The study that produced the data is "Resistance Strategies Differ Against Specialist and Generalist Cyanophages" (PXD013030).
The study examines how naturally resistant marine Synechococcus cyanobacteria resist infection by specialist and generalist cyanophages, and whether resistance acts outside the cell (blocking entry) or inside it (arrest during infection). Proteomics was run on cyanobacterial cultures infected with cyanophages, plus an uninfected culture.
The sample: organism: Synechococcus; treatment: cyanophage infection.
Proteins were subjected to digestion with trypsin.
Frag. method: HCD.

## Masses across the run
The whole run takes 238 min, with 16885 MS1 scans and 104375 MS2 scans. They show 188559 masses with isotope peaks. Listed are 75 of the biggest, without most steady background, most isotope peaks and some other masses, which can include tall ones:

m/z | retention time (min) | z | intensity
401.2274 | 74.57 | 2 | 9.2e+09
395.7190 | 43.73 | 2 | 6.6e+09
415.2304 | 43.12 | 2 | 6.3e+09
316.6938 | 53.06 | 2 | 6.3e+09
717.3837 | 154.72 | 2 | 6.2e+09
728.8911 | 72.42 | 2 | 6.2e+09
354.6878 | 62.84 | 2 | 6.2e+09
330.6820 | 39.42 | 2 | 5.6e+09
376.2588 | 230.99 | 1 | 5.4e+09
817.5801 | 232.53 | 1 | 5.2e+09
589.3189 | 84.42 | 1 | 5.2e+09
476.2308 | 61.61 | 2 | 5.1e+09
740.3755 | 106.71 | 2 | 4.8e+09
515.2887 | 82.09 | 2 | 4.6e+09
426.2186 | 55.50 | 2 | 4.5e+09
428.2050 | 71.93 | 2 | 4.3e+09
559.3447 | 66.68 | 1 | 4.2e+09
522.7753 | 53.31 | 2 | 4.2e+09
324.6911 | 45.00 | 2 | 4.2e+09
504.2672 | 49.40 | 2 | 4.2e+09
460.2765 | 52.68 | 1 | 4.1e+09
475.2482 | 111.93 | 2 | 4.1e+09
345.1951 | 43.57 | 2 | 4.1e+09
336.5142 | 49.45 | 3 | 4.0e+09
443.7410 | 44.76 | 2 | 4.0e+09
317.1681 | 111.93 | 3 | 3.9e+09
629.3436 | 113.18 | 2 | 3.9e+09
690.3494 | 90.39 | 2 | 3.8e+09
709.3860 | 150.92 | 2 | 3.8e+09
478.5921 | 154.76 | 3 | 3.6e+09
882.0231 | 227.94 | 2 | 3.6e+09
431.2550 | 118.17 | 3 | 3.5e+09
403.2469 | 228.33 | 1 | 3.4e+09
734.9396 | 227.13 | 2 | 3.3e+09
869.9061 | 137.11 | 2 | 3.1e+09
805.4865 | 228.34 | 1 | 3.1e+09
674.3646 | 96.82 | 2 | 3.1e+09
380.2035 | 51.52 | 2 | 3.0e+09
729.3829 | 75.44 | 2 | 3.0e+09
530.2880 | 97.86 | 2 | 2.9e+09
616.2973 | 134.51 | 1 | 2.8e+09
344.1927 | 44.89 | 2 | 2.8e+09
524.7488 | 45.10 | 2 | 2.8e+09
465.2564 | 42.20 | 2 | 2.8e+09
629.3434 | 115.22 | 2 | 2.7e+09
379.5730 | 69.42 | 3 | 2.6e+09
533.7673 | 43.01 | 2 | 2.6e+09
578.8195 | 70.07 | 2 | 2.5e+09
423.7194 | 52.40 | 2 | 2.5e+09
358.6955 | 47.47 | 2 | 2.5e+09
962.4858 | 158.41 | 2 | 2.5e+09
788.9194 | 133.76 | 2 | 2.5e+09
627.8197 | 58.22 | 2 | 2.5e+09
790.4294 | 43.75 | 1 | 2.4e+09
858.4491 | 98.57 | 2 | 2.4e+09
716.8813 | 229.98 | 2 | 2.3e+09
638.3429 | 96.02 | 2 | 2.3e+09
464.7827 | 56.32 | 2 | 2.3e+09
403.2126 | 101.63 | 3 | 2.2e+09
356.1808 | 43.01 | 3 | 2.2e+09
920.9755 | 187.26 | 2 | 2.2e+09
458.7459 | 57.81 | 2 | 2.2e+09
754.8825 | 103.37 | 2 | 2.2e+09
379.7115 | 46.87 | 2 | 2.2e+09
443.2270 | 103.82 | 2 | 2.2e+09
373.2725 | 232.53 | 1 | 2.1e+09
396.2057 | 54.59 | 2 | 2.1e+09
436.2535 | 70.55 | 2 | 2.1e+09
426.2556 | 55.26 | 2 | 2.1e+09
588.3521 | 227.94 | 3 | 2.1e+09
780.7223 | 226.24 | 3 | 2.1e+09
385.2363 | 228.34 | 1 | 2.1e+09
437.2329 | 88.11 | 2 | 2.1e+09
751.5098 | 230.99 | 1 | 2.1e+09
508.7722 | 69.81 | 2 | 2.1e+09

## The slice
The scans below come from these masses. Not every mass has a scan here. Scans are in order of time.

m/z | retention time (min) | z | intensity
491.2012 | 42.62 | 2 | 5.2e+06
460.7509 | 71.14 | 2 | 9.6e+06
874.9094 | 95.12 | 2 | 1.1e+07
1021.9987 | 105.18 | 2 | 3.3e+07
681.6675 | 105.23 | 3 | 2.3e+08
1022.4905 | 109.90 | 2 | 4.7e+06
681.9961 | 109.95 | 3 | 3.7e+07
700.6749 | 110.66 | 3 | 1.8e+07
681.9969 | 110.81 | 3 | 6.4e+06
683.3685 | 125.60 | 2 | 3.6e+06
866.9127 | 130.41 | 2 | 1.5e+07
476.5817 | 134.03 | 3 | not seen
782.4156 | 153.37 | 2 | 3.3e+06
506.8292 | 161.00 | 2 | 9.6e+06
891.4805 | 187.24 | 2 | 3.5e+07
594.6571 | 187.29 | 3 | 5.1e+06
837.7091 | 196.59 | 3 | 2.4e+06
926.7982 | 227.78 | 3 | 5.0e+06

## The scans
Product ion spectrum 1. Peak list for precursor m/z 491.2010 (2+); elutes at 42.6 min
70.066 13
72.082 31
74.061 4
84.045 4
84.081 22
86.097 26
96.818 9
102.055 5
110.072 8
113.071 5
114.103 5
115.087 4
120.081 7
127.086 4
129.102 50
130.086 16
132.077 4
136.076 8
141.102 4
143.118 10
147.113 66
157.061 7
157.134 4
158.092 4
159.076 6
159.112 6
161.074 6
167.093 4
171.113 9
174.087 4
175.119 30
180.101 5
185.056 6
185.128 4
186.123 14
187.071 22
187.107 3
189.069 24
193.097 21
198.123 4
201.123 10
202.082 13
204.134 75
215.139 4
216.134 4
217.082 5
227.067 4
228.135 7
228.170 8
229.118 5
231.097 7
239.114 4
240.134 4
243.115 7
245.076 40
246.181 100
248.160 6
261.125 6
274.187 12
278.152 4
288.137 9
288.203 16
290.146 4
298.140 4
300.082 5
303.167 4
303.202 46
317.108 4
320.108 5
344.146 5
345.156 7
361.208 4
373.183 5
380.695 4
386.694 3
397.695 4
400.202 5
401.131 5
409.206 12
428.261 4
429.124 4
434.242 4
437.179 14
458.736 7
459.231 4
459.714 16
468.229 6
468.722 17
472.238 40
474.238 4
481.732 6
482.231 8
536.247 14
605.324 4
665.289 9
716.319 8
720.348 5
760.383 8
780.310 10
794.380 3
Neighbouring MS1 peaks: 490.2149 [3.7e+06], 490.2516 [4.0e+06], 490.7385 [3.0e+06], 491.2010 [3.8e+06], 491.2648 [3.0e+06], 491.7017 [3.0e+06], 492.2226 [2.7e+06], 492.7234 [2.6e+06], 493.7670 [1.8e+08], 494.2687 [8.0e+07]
Candidate: SNDEVM(ox)DR (0.90)
Matched peaks:
72.08 → V immonium
175.12 → y1
437.18 → y3
536.25 → y4
202.08 → b2
780.31 → y6
665.29 → y5
716.32 → y6-CH4SO
185.06 → b2-NH3
373.18 → y3-CH4SO
102.06 → E immonium
300.08 → b3-NH3
317.11 → b3
290.15 → y2
158.09 → y1-NH3
84.05 → E-H2O immonium
174.09 → a2
429.12 → b4-NH3

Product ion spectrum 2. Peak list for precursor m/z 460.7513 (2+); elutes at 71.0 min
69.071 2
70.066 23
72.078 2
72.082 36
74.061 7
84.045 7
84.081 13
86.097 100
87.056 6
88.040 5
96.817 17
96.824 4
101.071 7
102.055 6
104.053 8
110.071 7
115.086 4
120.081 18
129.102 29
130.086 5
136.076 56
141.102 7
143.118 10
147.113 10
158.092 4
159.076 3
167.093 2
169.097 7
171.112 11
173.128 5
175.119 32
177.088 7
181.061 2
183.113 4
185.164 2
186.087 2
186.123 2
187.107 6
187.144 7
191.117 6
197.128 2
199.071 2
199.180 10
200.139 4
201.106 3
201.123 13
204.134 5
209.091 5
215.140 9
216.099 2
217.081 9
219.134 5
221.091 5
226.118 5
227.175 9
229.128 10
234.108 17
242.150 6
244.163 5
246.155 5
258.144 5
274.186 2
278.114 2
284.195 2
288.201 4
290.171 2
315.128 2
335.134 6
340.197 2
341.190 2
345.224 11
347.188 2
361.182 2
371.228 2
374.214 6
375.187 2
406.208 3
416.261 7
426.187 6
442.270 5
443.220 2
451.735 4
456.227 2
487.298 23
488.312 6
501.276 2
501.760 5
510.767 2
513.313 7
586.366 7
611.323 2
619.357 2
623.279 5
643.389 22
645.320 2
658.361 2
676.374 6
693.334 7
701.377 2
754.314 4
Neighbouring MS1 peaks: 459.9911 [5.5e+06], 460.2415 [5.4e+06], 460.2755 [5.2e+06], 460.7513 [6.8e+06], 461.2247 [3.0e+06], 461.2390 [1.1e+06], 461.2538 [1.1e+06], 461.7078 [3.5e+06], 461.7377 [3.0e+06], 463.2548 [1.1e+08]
Candidate: GGYGVIQAR (0.99)
Matched peaks:
86.10 → L/I immonium
136.08 → Y immonium
72.08 → V immonium
175.12 → y1
487.30 → y4
643.39 → y6
229.13 → y2-NH3
101.07 → Q immonium
84.05 → Q-NH3 immonium
586.37 → y5
335.13 → b4
374.21 → y3
87.06 → a2
246.16 → y2
158.09 → y1-NH3
278.11 → b3

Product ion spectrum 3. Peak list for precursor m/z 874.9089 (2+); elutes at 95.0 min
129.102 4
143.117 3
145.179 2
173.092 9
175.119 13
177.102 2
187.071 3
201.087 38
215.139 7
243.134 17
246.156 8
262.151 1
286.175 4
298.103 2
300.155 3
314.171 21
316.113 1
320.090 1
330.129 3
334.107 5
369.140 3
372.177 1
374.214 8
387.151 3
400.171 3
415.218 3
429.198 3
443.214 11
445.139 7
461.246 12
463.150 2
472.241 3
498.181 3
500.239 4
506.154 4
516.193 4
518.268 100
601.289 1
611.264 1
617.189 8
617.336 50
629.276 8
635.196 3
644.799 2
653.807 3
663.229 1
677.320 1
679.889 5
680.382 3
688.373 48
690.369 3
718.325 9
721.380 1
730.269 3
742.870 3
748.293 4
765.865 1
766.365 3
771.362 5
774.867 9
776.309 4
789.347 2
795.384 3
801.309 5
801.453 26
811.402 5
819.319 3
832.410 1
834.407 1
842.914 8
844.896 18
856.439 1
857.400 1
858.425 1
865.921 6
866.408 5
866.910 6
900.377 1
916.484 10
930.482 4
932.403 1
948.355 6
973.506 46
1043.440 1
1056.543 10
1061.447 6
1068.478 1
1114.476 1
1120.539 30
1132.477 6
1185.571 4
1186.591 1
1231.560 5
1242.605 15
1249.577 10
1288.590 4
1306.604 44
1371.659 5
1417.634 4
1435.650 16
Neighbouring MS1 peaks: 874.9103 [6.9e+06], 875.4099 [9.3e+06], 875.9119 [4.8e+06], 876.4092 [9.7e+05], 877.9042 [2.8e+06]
Candidate: AEIEGEM(ox)GDLAVGSQAR (0.99)
Matched peaks:
518.27 → y5
617.34 → y6
688.37 → y7
973.51 → y10
1306.60 → y13
201.09 → b2
1120.54 → y11
801.45 → y8
314.17 → b3
243.13 → int. EI
1435.65 → y14
1242.61 → y13-CH4SO
175.12 → y1
461.25 → y4
443.21 → b4
1056.54 → y11-CH4SO
1249.58 → y12
916.48 → y9
774.87 → y15++
173.09 → a2
718.33 → y14++
246.16 → y2
842.91 → precursor-CH4SO++
374.21 → y3
629.28 → b6
215.14 → int. EI-CO
1061.45 → b10
948.36 → b9
1132.48 → b11
1231.56 → b12
334.11 → int. GEM(ox)
776.31 → b7
286.18 → a3
500.24 → b5
1417.63 → y14-H2O
300.16 → int. IEG
415.22 → a4
766.37 → y15-NH3++
742.87 → y15-CH4SO++
187.07 → int. EG
429.20 → int. EIEG
653.81 → y13++
472.24 → a5
463.15 → int. EGEM(ox)
644.80 → y13-H2O++
298.10 → int. EGE-H2O
1043.44 → b10-H2O
372.18 → int. EIE
611.26 → b6-H2O
320.09 → int. M(ox)GD
1068.48 → b11-CH4SO
765.87 → y15-H2O++
1114.48 → b11-H2O
316.11 → int. EGE

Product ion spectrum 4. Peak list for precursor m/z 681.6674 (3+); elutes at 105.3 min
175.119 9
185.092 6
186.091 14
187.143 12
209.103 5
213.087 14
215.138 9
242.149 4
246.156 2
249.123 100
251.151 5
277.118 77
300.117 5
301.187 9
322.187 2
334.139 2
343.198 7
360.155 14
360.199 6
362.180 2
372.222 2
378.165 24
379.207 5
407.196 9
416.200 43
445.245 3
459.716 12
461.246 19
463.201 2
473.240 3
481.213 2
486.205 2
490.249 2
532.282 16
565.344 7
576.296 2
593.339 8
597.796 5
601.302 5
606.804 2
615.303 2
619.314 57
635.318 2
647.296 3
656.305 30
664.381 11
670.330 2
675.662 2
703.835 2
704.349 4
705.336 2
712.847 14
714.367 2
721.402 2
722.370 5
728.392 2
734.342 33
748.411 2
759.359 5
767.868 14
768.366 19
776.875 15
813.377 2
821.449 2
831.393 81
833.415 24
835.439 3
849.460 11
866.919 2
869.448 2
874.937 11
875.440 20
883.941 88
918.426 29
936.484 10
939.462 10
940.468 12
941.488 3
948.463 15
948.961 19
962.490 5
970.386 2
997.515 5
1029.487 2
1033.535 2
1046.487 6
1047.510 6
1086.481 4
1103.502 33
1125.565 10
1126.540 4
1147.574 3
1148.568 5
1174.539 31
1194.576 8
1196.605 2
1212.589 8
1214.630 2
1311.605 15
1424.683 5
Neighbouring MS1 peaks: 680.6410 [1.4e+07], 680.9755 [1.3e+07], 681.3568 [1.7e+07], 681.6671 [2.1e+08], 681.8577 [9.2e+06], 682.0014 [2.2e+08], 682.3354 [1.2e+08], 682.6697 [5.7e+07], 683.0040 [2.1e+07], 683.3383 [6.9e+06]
Candidate: FETLQLHAGQSPDSATNAR (0.99)
Matched peaks:
249.12 → a2
883.94 → y17++
831.39 → y8
277.12 → b2
619.31 → b5
416.20 → y8++
734.34 → y7
1103.50 → y11
1174.54 → y12
656.31 → y13++
918.43 → y9
833.42 → y16++
378.17 → b3
875.44 → y17-H2O++ M+1
461.25 → y4
948.96 → y18++ M+1
768.37 → y15-NH3++
532.28 → y5
776.88 → y15++
1311.61 → y13
948.46 → y18++
712.85 → b13++
767.87 → y15-H2O++
360.16 → b3-H2O
213.09 → int. PD
187.14 → int. TL-CO
459.72 → y9++
874.94 → y17-H2O++
1125.57 → b10
939.46 → y18-H2O++
407.20 → y8-H2O++
175.12 → y1
215.14 → int. TL
1194.58 → b11-H2O
1212.59 → b11
343.20 → int. TLQ
360.20 → y3
185.09 → int. SP
1046.49 → y10
251.15 → int. LH
379.21 → int. QLH
601.30 → b5-H2O
1424.68 → b13
209.10 → int. HA
597.80 → b11-H2O++
997.52 → b9
300.12 → int. SPD
242.15 → int. LQ
1086.48 → y11-NH3
473.24 → b4-H2O
647.30 → y13-H2O++
813.38 → y8-H2O
490.25 → b9-H2O++
869.45 → b7
606.80 → b11++
675.66 → precursor-H2O+++
246.16 → y2
322.19 → int. LHA
703.84 → b13-H2O++

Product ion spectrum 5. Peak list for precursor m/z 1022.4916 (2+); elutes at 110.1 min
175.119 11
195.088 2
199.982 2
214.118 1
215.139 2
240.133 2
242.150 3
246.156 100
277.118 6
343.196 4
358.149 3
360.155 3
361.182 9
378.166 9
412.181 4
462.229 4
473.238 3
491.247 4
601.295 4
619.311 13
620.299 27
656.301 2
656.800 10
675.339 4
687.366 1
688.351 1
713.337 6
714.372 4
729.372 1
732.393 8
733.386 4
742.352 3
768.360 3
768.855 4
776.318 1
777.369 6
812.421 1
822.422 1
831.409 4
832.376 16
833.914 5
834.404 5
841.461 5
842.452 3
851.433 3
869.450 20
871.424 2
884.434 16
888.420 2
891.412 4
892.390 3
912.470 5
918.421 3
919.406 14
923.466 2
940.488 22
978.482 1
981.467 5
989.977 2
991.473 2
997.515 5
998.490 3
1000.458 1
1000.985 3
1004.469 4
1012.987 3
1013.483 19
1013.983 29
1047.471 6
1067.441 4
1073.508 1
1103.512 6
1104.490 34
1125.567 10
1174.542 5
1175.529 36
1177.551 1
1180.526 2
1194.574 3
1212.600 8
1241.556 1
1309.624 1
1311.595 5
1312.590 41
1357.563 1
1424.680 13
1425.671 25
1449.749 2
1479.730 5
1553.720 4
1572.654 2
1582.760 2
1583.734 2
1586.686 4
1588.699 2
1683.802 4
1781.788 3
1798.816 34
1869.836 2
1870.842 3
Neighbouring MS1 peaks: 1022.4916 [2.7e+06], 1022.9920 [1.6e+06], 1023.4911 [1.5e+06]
Compared with scan 4, this peptide measures about 0.99 Da heavier. Recurring here: scan 4's b5, b7, b9, b10, b11, b13, y1 and y2. Moved by the same mass: scan 4's y3 to 361.18, y4 to 462.23, y8 to 832.38, y9 to 919.41, y10 to 1047.47.
Candidate: FETLQLHAGQSPDSATN(deam)AR (0.99)
Matched peaks:
246.16 → y2
1312.59 → y13
1175.53 → y12
1104.49 → y11
1798.82 → b17
1013.98 → precursor-NH3++
620.30 → y6
1425.67 → y14
940.49 → b8
869.45 → b7
1013.48 → precursor-H2O++
884.43 → y17++
832.38 → y8
919.41 → y9
1424.68 → b13
619.31 → b5
175.12 → y1
1125.57 → b10
656.80 → y13++
361.18 → y3
378.17 → b3
732.39 → b6
1212.60 → b11
713.34 → y14++
777.37 → y15++
277.12 → b2
1047.47 → y10
833.91 → y16++
997.52 → b9
841.46 → a7
1683.80 → b16
768.86 → y15-NH3++
462.23 → y4
343.20 → int. TLQ
601.30 → b5-H2O
491.25 → b4
1553.72 → y15
360.16 → b3-H2O
473.24 → b4-H2O
851.43 → b7-H2O
768.36 → y15-H2O++
1781.79 → b17-NH3
242.15 → int. LQ
215.14 → int. TL
923.47 → b8-NH3
1582.76 → b15

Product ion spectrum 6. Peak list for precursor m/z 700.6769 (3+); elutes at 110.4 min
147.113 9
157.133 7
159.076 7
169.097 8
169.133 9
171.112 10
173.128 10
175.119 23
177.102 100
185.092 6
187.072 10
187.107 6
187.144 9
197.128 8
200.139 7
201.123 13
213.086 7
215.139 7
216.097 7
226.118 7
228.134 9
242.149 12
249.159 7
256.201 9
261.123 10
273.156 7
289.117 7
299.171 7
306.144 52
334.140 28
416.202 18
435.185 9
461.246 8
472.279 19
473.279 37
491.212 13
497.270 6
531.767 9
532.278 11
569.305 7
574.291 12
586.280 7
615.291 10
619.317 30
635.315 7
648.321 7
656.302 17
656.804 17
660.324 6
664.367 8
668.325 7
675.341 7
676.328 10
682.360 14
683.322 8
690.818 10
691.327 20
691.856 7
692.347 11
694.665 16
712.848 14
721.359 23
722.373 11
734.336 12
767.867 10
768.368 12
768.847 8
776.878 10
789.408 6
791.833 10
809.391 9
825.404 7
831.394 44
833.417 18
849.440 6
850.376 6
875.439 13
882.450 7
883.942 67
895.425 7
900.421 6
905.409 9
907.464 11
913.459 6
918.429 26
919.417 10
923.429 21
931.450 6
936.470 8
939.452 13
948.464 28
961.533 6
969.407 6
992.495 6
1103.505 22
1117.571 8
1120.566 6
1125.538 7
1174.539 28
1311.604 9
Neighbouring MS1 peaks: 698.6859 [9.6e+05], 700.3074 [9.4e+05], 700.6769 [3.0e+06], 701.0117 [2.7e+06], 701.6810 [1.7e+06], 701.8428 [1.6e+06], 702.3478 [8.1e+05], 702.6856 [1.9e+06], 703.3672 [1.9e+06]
Compared with scan 4, this peptide measures about 57.03 Da heavier. Recurring here: that scan's y11, y12, y13, y13++, y15++, y16++, y17++ and y18++. Shifted by that mass, divided by the ion's charge: that scan's b2 to 334.14, b3 to 435.19, b5 to 676.33, b11++ to 635.32.
Candidate: (cam)-FETLQLHAGQSPDSATNAR (0.75); FE(cam)TLQLHAGQSPDSATNAR (0.05)
Matched peaks for the leading candidate:
177.10 → a1
883.94 → y17++
306.14 → a2
831.39 → y8
619.32 → y6
948.46 → y18++
1174.54 → y12
334.14 → b2
918.43 → y9
175.12 → y1
1103.51 → y11
833.42 → y16++
416.20 → y8++
656.80 → y13++ M+1
656.30 → y13++
694.67 → precursor-H2O+++
712.85 → y14++
875.44 → y17-NH3++
939.45 → y18-H2O++
734.34 → y7
242.15 → int. LQ
768.37 → y15-NH3++
532.28 → y5
676.33 → b5
767.87 → y15-H2O++
919.42 → b17-NH3++
776.88 → y15++
187.14 → int. TL-CO
1311.60 → y13
435.19 → b3
461.25 → y4
197.13 → int. TL-H2O
159.08 → int. SA
215.14 → int. TL
216.10 → int. QS
635.32 → b11++
213.09 → int. PD
185.09 → int. SP
789.41 → b6
900.42 → y9-H2O

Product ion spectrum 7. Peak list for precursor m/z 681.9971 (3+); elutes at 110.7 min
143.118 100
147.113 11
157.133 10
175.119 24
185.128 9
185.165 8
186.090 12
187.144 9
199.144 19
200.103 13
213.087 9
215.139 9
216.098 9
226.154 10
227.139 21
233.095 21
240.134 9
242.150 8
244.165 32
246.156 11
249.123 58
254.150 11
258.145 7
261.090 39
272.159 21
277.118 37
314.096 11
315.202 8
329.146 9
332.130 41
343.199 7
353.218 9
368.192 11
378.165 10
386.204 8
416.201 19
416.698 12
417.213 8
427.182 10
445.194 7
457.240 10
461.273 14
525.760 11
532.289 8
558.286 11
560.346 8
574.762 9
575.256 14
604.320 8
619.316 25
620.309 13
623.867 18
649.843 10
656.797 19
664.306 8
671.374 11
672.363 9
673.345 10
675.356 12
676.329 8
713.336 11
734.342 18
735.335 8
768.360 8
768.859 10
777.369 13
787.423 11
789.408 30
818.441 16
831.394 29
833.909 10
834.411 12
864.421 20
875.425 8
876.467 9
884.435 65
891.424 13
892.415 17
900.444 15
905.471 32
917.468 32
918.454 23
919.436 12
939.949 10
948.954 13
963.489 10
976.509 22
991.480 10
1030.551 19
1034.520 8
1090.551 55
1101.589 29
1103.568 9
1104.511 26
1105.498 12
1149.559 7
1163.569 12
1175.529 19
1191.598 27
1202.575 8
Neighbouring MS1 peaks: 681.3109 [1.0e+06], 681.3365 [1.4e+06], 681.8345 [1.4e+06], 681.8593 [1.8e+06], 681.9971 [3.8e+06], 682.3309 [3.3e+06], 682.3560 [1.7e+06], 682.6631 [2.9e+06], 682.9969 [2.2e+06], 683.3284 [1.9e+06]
Same neutral mass as scan 5, in a different charge state. A modification may sit on another residue here, which would move the fragments between the two sites. Recurring here: that scan's b3, y1, y2, y12, y13++, y15++, y16++ and y17++.
Candidate: FETLQLHAGQ(deam)SPDSATNAR (0.95)
Matched peaks:
884.44 → y17++
249.12 → a2
277.12 → b2
831.39 → y8
175.12 → y1
656.80 → y13++
416.20 → y8++
1175.53 → y12
734.34 → y7
777.37 → y15++
948.95 → y18++
834.41 → y16++ M+1
713.34 → b13++
246.16 → y2
833.91 → y16++
768.86 → y15-NH3++
378.17 → b3
939.95 → y18-H2O++
875.43 → y17-H2O++
768.36 → y15-H2O++
532.29 → y5
343.20 → int. TLQ

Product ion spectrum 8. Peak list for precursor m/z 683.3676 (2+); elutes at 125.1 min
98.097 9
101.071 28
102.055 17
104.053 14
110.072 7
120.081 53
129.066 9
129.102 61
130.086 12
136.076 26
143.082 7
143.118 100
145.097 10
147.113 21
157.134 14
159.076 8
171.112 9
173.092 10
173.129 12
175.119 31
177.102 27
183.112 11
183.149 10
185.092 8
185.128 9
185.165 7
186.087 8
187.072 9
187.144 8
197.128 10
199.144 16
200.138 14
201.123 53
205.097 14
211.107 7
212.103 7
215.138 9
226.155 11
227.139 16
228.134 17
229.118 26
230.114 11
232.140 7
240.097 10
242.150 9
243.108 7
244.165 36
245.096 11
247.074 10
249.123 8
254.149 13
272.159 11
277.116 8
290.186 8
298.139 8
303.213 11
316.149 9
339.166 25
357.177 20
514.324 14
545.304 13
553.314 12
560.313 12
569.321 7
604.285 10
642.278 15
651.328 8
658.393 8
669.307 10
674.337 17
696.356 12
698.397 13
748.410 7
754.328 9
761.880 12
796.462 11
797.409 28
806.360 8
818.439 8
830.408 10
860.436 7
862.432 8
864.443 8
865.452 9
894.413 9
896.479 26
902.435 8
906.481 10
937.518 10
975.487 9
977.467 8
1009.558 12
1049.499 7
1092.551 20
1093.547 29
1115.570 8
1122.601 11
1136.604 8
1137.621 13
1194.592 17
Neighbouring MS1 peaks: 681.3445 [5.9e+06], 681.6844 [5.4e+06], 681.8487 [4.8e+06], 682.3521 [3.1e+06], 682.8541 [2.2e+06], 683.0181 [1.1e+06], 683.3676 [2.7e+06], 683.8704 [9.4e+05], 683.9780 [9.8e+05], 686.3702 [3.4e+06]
Candidate: EVQIVTTAM(diox)TLK (0.85)
Matched peaks:
129.10 → y1-H2O
201.12 → a2
101.07 → Q immonium
797.41 → y7
229.12 → b2
896.48 → y8
339.17 → b3-H2O
147.11 → y1
357.18 → b3
102.06 → a1
104.05 → M immonium
1137.62 → y10
1009.56 → y9
696.36 → y6
560.31 → y10-H2O++
130.09 → y1-NH3
569.32 → b5
211.11 → b2-H2O

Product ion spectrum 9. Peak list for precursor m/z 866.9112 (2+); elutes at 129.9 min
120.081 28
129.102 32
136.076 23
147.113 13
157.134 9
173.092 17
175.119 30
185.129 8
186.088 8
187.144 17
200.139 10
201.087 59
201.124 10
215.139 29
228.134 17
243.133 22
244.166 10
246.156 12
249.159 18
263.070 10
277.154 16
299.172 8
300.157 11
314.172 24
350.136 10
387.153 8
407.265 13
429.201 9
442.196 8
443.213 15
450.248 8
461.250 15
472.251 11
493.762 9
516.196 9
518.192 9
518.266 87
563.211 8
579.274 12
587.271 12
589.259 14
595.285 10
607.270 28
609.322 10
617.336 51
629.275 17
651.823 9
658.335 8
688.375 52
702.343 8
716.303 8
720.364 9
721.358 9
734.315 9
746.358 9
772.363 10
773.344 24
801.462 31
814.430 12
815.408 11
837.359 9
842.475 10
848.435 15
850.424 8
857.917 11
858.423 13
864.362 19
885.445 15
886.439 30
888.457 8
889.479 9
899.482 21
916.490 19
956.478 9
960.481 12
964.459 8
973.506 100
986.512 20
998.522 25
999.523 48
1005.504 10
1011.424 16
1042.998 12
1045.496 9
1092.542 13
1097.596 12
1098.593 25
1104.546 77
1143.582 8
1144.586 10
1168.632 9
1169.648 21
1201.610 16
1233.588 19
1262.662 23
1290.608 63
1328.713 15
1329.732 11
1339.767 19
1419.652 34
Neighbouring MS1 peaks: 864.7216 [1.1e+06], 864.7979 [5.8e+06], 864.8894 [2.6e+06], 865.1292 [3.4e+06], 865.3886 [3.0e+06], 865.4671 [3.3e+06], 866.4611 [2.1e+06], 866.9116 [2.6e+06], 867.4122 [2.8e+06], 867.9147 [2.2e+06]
Compared with scan 3, this peptide measures about 16.00 Da lighter. Shared peaks include scan 3's y2, y4, y5, y6, y7, y8, y9 and y10. Moved by the same mass: scan 3's y11 to 1104.55, y12 to 1233.59, y13 to 1290.61, y14 to 1419.65.
Candidate: AEIEGEMGDLAVGSQAR (0.99)
Matched peaks:
973.51 → y10
518.27 → y5
1104.55 → y11
1290.61 → y13
201.09 → b2
688.38 → y7
617.34 → y6
1419.65 → y14
801.46 → y8
175.12 → y1
215.14 → int. EI-CO
314.17 → b3
243.13 → int. EI
1233.59 → y12
916.49 → y9
629.28 → b6
173.09 → a2
228.13 → int. AVG
461.25 → y4
443.21 → b4
246.16 → y2
300.16 → int. IEG
956.48 → y10-NH3
157.13 → int. LA-CO
185.13 → int. LA

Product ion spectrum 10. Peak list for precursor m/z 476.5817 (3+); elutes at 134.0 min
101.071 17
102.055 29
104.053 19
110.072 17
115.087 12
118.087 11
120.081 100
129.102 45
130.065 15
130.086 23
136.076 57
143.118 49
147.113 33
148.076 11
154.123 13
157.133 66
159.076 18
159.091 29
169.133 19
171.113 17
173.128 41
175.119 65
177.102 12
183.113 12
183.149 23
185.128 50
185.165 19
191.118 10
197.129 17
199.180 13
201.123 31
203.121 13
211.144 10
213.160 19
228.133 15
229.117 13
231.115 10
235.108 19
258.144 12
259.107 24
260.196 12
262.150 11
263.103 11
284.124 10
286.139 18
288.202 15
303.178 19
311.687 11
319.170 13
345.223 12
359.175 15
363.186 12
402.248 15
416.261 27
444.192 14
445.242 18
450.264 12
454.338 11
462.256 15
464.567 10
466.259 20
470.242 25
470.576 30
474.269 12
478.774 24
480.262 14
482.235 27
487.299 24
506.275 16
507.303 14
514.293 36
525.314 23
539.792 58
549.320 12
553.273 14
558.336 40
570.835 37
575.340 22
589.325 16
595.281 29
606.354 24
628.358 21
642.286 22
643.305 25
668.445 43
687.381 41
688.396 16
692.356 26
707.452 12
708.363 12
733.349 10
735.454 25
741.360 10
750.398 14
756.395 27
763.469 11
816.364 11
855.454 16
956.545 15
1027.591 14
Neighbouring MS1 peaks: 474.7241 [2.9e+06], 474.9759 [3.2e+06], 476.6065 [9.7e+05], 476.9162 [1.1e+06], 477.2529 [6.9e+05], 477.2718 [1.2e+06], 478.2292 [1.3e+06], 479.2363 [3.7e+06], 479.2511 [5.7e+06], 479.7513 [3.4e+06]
Candidate: MVQPDAVEAAIQR (0.99)
Matched peaks:
175.12 → y1
687.38 → y6
558.34 → y5
470.58 → precursor-H2O+++
102.06 → E immonium
416.26 → y3
487.30 → y4
642.29 → b6
303.18 → y2
104.05 → M immonium
101.07 → Q immonium
359.18 → b3
203.12 → a2
231.12 → b2
741.36 → b7

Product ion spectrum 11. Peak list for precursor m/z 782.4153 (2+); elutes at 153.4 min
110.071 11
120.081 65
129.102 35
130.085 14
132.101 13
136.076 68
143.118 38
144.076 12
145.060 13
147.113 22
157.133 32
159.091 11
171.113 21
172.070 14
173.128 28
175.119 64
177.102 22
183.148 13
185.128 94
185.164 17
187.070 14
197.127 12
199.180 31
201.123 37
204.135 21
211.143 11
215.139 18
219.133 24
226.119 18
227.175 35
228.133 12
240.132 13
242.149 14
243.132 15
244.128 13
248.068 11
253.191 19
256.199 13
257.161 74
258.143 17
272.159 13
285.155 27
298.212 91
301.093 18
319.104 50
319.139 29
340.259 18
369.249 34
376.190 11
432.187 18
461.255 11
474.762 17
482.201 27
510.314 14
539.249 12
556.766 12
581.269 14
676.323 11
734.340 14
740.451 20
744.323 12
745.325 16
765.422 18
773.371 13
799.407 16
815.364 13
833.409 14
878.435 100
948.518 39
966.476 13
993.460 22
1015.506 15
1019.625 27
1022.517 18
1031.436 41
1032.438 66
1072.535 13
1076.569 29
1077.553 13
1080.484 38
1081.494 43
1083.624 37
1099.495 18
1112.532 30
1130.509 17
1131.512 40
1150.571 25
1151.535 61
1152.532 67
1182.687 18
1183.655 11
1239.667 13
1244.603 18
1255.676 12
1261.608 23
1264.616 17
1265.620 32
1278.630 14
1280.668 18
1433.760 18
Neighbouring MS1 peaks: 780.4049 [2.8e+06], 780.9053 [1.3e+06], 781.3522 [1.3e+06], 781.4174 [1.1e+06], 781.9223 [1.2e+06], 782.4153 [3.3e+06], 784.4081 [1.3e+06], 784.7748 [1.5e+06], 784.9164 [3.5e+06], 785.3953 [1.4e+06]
Candidate: IALLASDPELYSNR with an M+2 precursor (0.99)
Matched peaks:
878.44 → y7
185.13 → b2
298.21 → b3
136.08 → Y immonium
1152.53 → y10 M+1
175.12 → y1
1151.54 → y10
1081.49 → y9 M+1
1080.48 → y9
369.25 → int. ALLA
1265.62 → y11 M+1
157.13 → a2
993.46 → y8
1264.62 → y11
272.16 → int. LAS
376.19 → y3

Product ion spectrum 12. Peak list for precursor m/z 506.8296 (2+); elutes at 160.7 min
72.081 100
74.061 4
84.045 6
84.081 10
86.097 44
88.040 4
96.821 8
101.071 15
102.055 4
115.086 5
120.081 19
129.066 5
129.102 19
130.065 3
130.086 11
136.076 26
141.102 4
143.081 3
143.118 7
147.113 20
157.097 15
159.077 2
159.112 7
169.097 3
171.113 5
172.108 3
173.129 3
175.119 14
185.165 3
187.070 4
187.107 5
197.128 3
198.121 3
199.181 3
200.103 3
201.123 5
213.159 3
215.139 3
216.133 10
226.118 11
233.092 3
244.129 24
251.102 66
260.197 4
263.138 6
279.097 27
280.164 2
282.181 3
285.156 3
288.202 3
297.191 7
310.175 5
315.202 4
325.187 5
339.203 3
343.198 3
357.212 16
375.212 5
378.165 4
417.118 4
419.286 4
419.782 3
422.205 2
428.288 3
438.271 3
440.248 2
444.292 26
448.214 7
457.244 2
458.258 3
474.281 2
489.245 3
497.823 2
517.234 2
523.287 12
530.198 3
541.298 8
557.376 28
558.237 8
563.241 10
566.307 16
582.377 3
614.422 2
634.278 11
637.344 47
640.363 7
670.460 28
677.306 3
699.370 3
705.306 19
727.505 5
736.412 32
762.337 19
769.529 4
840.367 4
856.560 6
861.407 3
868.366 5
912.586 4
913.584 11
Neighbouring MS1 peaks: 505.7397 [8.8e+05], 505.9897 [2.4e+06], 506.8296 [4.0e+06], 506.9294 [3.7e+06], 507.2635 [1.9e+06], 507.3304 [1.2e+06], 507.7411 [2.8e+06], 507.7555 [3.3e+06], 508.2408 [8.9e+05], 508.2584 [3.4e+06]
Candidate: VGSVLLGVLR (0.99)
Matched peaks:
72.08 → V immonium
86.10 → L/I immonium
670.46 → y6
557.38 → y5
444.29 → y4
244.13 → b3
129.10 → a2
357.21 → int. GSVL
157.10 → b2
175.12 → y1
913.58 → y9
226.12 → b3-H2O
216.13 → a3
856.56 → y8
325.19 → b4-H2O
769.53 → y7
315.20 → a4
419.78 → y8-H2O++
438.27 → b5-H2O
288.20 → y2
343.20 → b4
497.82 → precursor-H2O++

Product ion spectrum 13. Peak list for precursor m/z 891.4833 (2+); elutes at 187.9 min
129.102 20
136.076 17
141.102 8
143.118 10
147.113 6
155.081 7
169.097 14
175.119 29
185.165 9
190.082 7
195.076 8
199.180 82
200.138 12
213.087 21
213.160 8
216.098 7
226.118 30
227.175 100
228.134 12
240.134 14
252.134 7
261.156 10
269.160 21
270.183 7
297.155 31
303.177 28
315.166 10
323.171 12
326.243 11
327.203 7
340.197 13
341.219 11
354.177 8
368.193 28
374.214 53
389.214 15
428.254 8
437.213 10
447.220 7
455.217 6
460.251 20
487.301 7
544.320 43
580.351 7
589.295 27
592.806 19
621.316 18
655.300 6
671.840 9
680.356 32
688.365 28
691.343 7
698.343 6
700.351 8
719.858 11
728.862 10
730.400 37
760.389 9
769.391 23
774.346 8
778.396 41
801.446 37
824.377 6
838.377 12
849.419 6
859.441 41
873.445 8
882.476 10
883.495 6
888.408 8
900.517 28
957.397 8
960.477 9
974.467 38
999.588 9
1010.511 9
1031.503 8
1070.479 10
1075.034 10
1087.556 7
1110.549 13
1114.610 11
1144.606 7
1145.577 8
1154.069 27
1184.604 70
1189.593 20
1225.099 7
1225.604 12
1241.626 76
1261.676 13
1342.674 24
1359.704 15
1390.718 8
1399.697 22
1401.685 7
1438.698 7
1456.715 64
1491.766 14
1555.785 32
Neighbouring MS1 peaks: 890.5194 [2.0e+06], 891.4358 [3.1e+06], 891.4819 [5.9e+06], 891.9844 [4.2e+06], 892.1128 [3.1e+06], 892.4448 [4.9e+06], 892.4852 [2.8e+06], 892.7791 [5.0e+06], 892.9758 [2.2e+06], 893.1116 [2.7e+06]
Candidate: LIVGGTGPLDEWGIAGAR (0.99)
Matched peaks:
227.18 → b2
199.18 → a2
1241.63 → y12
1184.60 → y11
1456.72 → y15
374.21 → y4
544.32 → y6
859.44 → y8
778.40 → y16++
974.47 → y9
730.40 → y7
1555.79 → y16
175.12 → y1
303.18 → y3
1342.67 → y13
769.39 → y16-H2O++
1399.70 → y14
592.81 → y11++
621.32 → y12++
326.24 → b3
719.86 → y15-H2O++
728.86 → y15++
882.48 → precursor-H2O++
315.17 → int. VGGT
185.17 → int. IV-CO
671.84 → y13++
213.16 → int. IV
700.35 → y14++
1087.56 → y10
327.20 → int. IVGG
487.30 → y5
270.18 → int. IVG
1438.70 → y15-H2O
216.10 → int. GGT
691.34 → y14-H2O++
155.08 → int. GP

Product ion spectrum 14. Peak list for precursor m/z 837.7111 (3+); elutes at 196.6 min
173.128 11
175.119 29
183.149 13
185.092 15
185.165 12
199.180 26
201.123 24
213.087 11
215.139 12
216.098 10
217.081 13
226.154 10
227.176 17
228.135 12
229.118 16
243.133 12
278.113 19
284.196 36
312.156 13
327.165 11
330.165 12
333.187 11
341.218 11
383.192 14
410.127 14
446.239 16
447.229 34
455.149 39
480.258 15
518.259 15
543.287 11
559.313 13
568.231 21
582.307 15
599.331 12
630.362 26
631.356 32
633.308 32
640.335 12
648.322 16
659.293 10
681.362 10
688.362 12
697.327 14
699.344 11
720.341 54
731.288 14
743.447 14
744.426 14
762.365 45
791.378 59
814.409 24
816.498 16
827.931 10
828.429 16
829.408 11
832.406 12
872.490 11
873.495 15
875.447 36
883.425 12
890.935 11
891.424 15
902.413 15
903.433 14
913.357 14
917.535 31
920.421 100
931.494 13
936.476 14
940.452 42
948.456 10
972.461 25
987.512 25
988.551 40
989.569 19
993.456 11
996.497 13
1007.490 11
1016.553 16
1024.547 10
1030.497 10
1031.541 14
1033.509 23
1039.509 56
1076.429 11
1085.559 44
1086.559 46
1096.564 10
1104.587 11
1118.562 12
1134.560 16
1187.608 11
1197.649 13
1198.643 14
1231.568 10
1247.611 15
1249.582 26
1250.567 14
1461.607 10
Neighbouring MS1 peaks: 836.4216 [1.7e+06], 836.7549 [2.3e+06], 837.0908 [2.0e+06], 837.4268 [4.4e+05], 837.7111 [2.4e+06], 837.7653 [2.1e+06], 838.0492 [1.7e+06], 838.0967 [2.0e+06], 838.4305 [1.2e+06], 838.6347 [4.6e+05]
Candidate: YNSSEGGAFYSVDTIEASWNTGR (0.90)
Matched peaks:
920.42 → y8
791.38 → y7
720.34 → y6
447.23 → y4
633.31 → y5
175.12 → y1
1249.58 → y11
1033.51 → y9
278.11 → b2
1134.56 → y10
902.41 → y8-H2O
913.36 → b9
312.16 → int. DTI-H2O
330.17 → int. DTI
333.19 → y3
1076.43 → b10
1231.57 → y11-H2O

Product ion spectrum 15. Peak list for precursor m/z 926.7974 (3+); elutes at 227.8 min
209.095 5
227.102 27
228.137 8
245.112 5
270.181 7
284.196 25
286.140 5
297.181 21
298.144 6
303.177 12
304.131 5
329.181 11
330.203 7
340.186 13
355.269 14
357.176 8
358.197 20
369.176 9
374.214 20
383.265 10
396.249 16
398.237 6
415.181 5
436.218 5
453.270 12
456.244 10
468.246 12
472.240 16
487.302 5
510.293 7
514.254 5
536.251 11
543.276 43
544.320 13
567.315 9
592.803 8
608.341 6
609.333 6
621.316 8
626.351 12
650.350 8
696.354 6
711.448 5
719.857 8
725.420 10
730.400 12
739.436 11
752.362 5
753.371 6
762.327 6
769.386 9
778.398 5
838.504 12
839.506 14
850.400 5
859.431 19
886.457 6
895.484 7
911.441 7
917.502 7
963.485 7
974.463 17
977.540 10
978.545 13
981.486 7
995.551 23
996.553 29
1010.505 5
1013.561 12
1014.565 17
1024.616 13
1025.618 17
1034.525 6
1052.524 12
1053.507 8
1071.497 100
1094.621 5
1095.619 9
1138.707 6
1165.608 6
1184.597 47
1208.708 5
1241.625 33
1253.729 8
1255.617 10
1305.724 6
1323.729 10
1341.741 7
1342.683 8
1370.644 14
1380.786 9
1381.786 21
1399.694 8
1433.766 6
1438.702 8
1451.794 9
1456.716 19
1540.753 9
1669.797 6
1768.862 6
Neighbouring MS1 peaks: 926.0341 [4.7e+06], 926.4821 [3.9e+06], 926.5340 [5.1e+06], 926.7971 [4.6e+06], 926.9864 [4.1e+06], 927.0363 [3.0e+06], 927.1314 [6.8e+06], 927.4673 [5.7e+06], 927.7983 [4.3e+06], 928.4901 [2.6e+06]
Candidate: (ac)-TTLNAPEAAVVEGLDALPDFTTEAYK (0.99)
Matched peaks:
1071.50 → y9
1184.60 → y10
543.28 → b5
227.10 → b2-H2O
358.20 → b3
859.43 → y7
472.24 → b4
1370.64 → y12
340.19 → b3-H2O
468.25 → int. PEAAV
536.25 → y9++
329.18 → int. TLN
1255.62 → y11
1540.75 → y14
567.32 → int. PEAAVV
369.18 → int. APEA
592.80 → y10++
357.18 → int. GLDA
270.18 → int. AVV
330.20 → a3
911.44 → b9
1669.80 → y15
1768.86 → y16
1010.51 → b10
415.18 → int. EGLD
286.14 → int. VEG
245.11 → b2

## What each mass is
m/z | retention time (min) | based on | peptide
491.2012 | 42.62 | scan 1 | SNDEVM(ox)DR
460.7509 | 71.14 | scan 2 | GGYGVIQAR
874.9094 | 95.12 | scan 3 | AEIEGEM(ox)GDLAVGSQAR
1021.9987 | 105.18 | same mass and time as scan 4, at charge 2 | FETLQLHAGQSPDSATNAR
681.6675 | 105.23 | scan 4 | FETLQLHAGQSPDSATNAR
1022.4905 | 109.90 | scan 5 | FETLQLHAGQSPDSATN(deam)AR
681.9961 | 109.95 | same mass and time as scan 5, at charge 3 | FETLQLHAGQSPDSATN(deam)AR
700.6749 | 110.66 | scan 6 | (cam)-FETLQLHAGQSPDSATNAR (uncertain)
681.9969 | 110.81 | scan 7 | FETLQLHAGQ(deam)SPDSATNAR
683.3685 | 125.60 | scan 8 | EVQIVTTAM(diox)TLK
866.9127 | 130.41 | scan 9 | AEIEGEMGDLAVGSQAR
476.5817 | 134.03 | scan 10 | MVQPDAVEAAIQR
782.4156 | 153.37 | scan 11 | IALLASDPELYSNR with an M+2 precursor
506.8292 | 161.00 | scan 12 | VGSVLLGVLR
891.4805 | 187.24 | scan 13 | LIVGGTGPLDEWGIAGAR
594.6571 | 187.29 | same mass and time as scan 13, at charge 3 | LIVGGTGPLDEWGIAGAR
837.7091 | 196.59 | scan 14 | YNSSEGGAFYSVDTIEASWNTGR
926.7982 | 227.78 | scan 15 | (ac)-TTLNAPEAAVVEGLDALPDFTTEAYK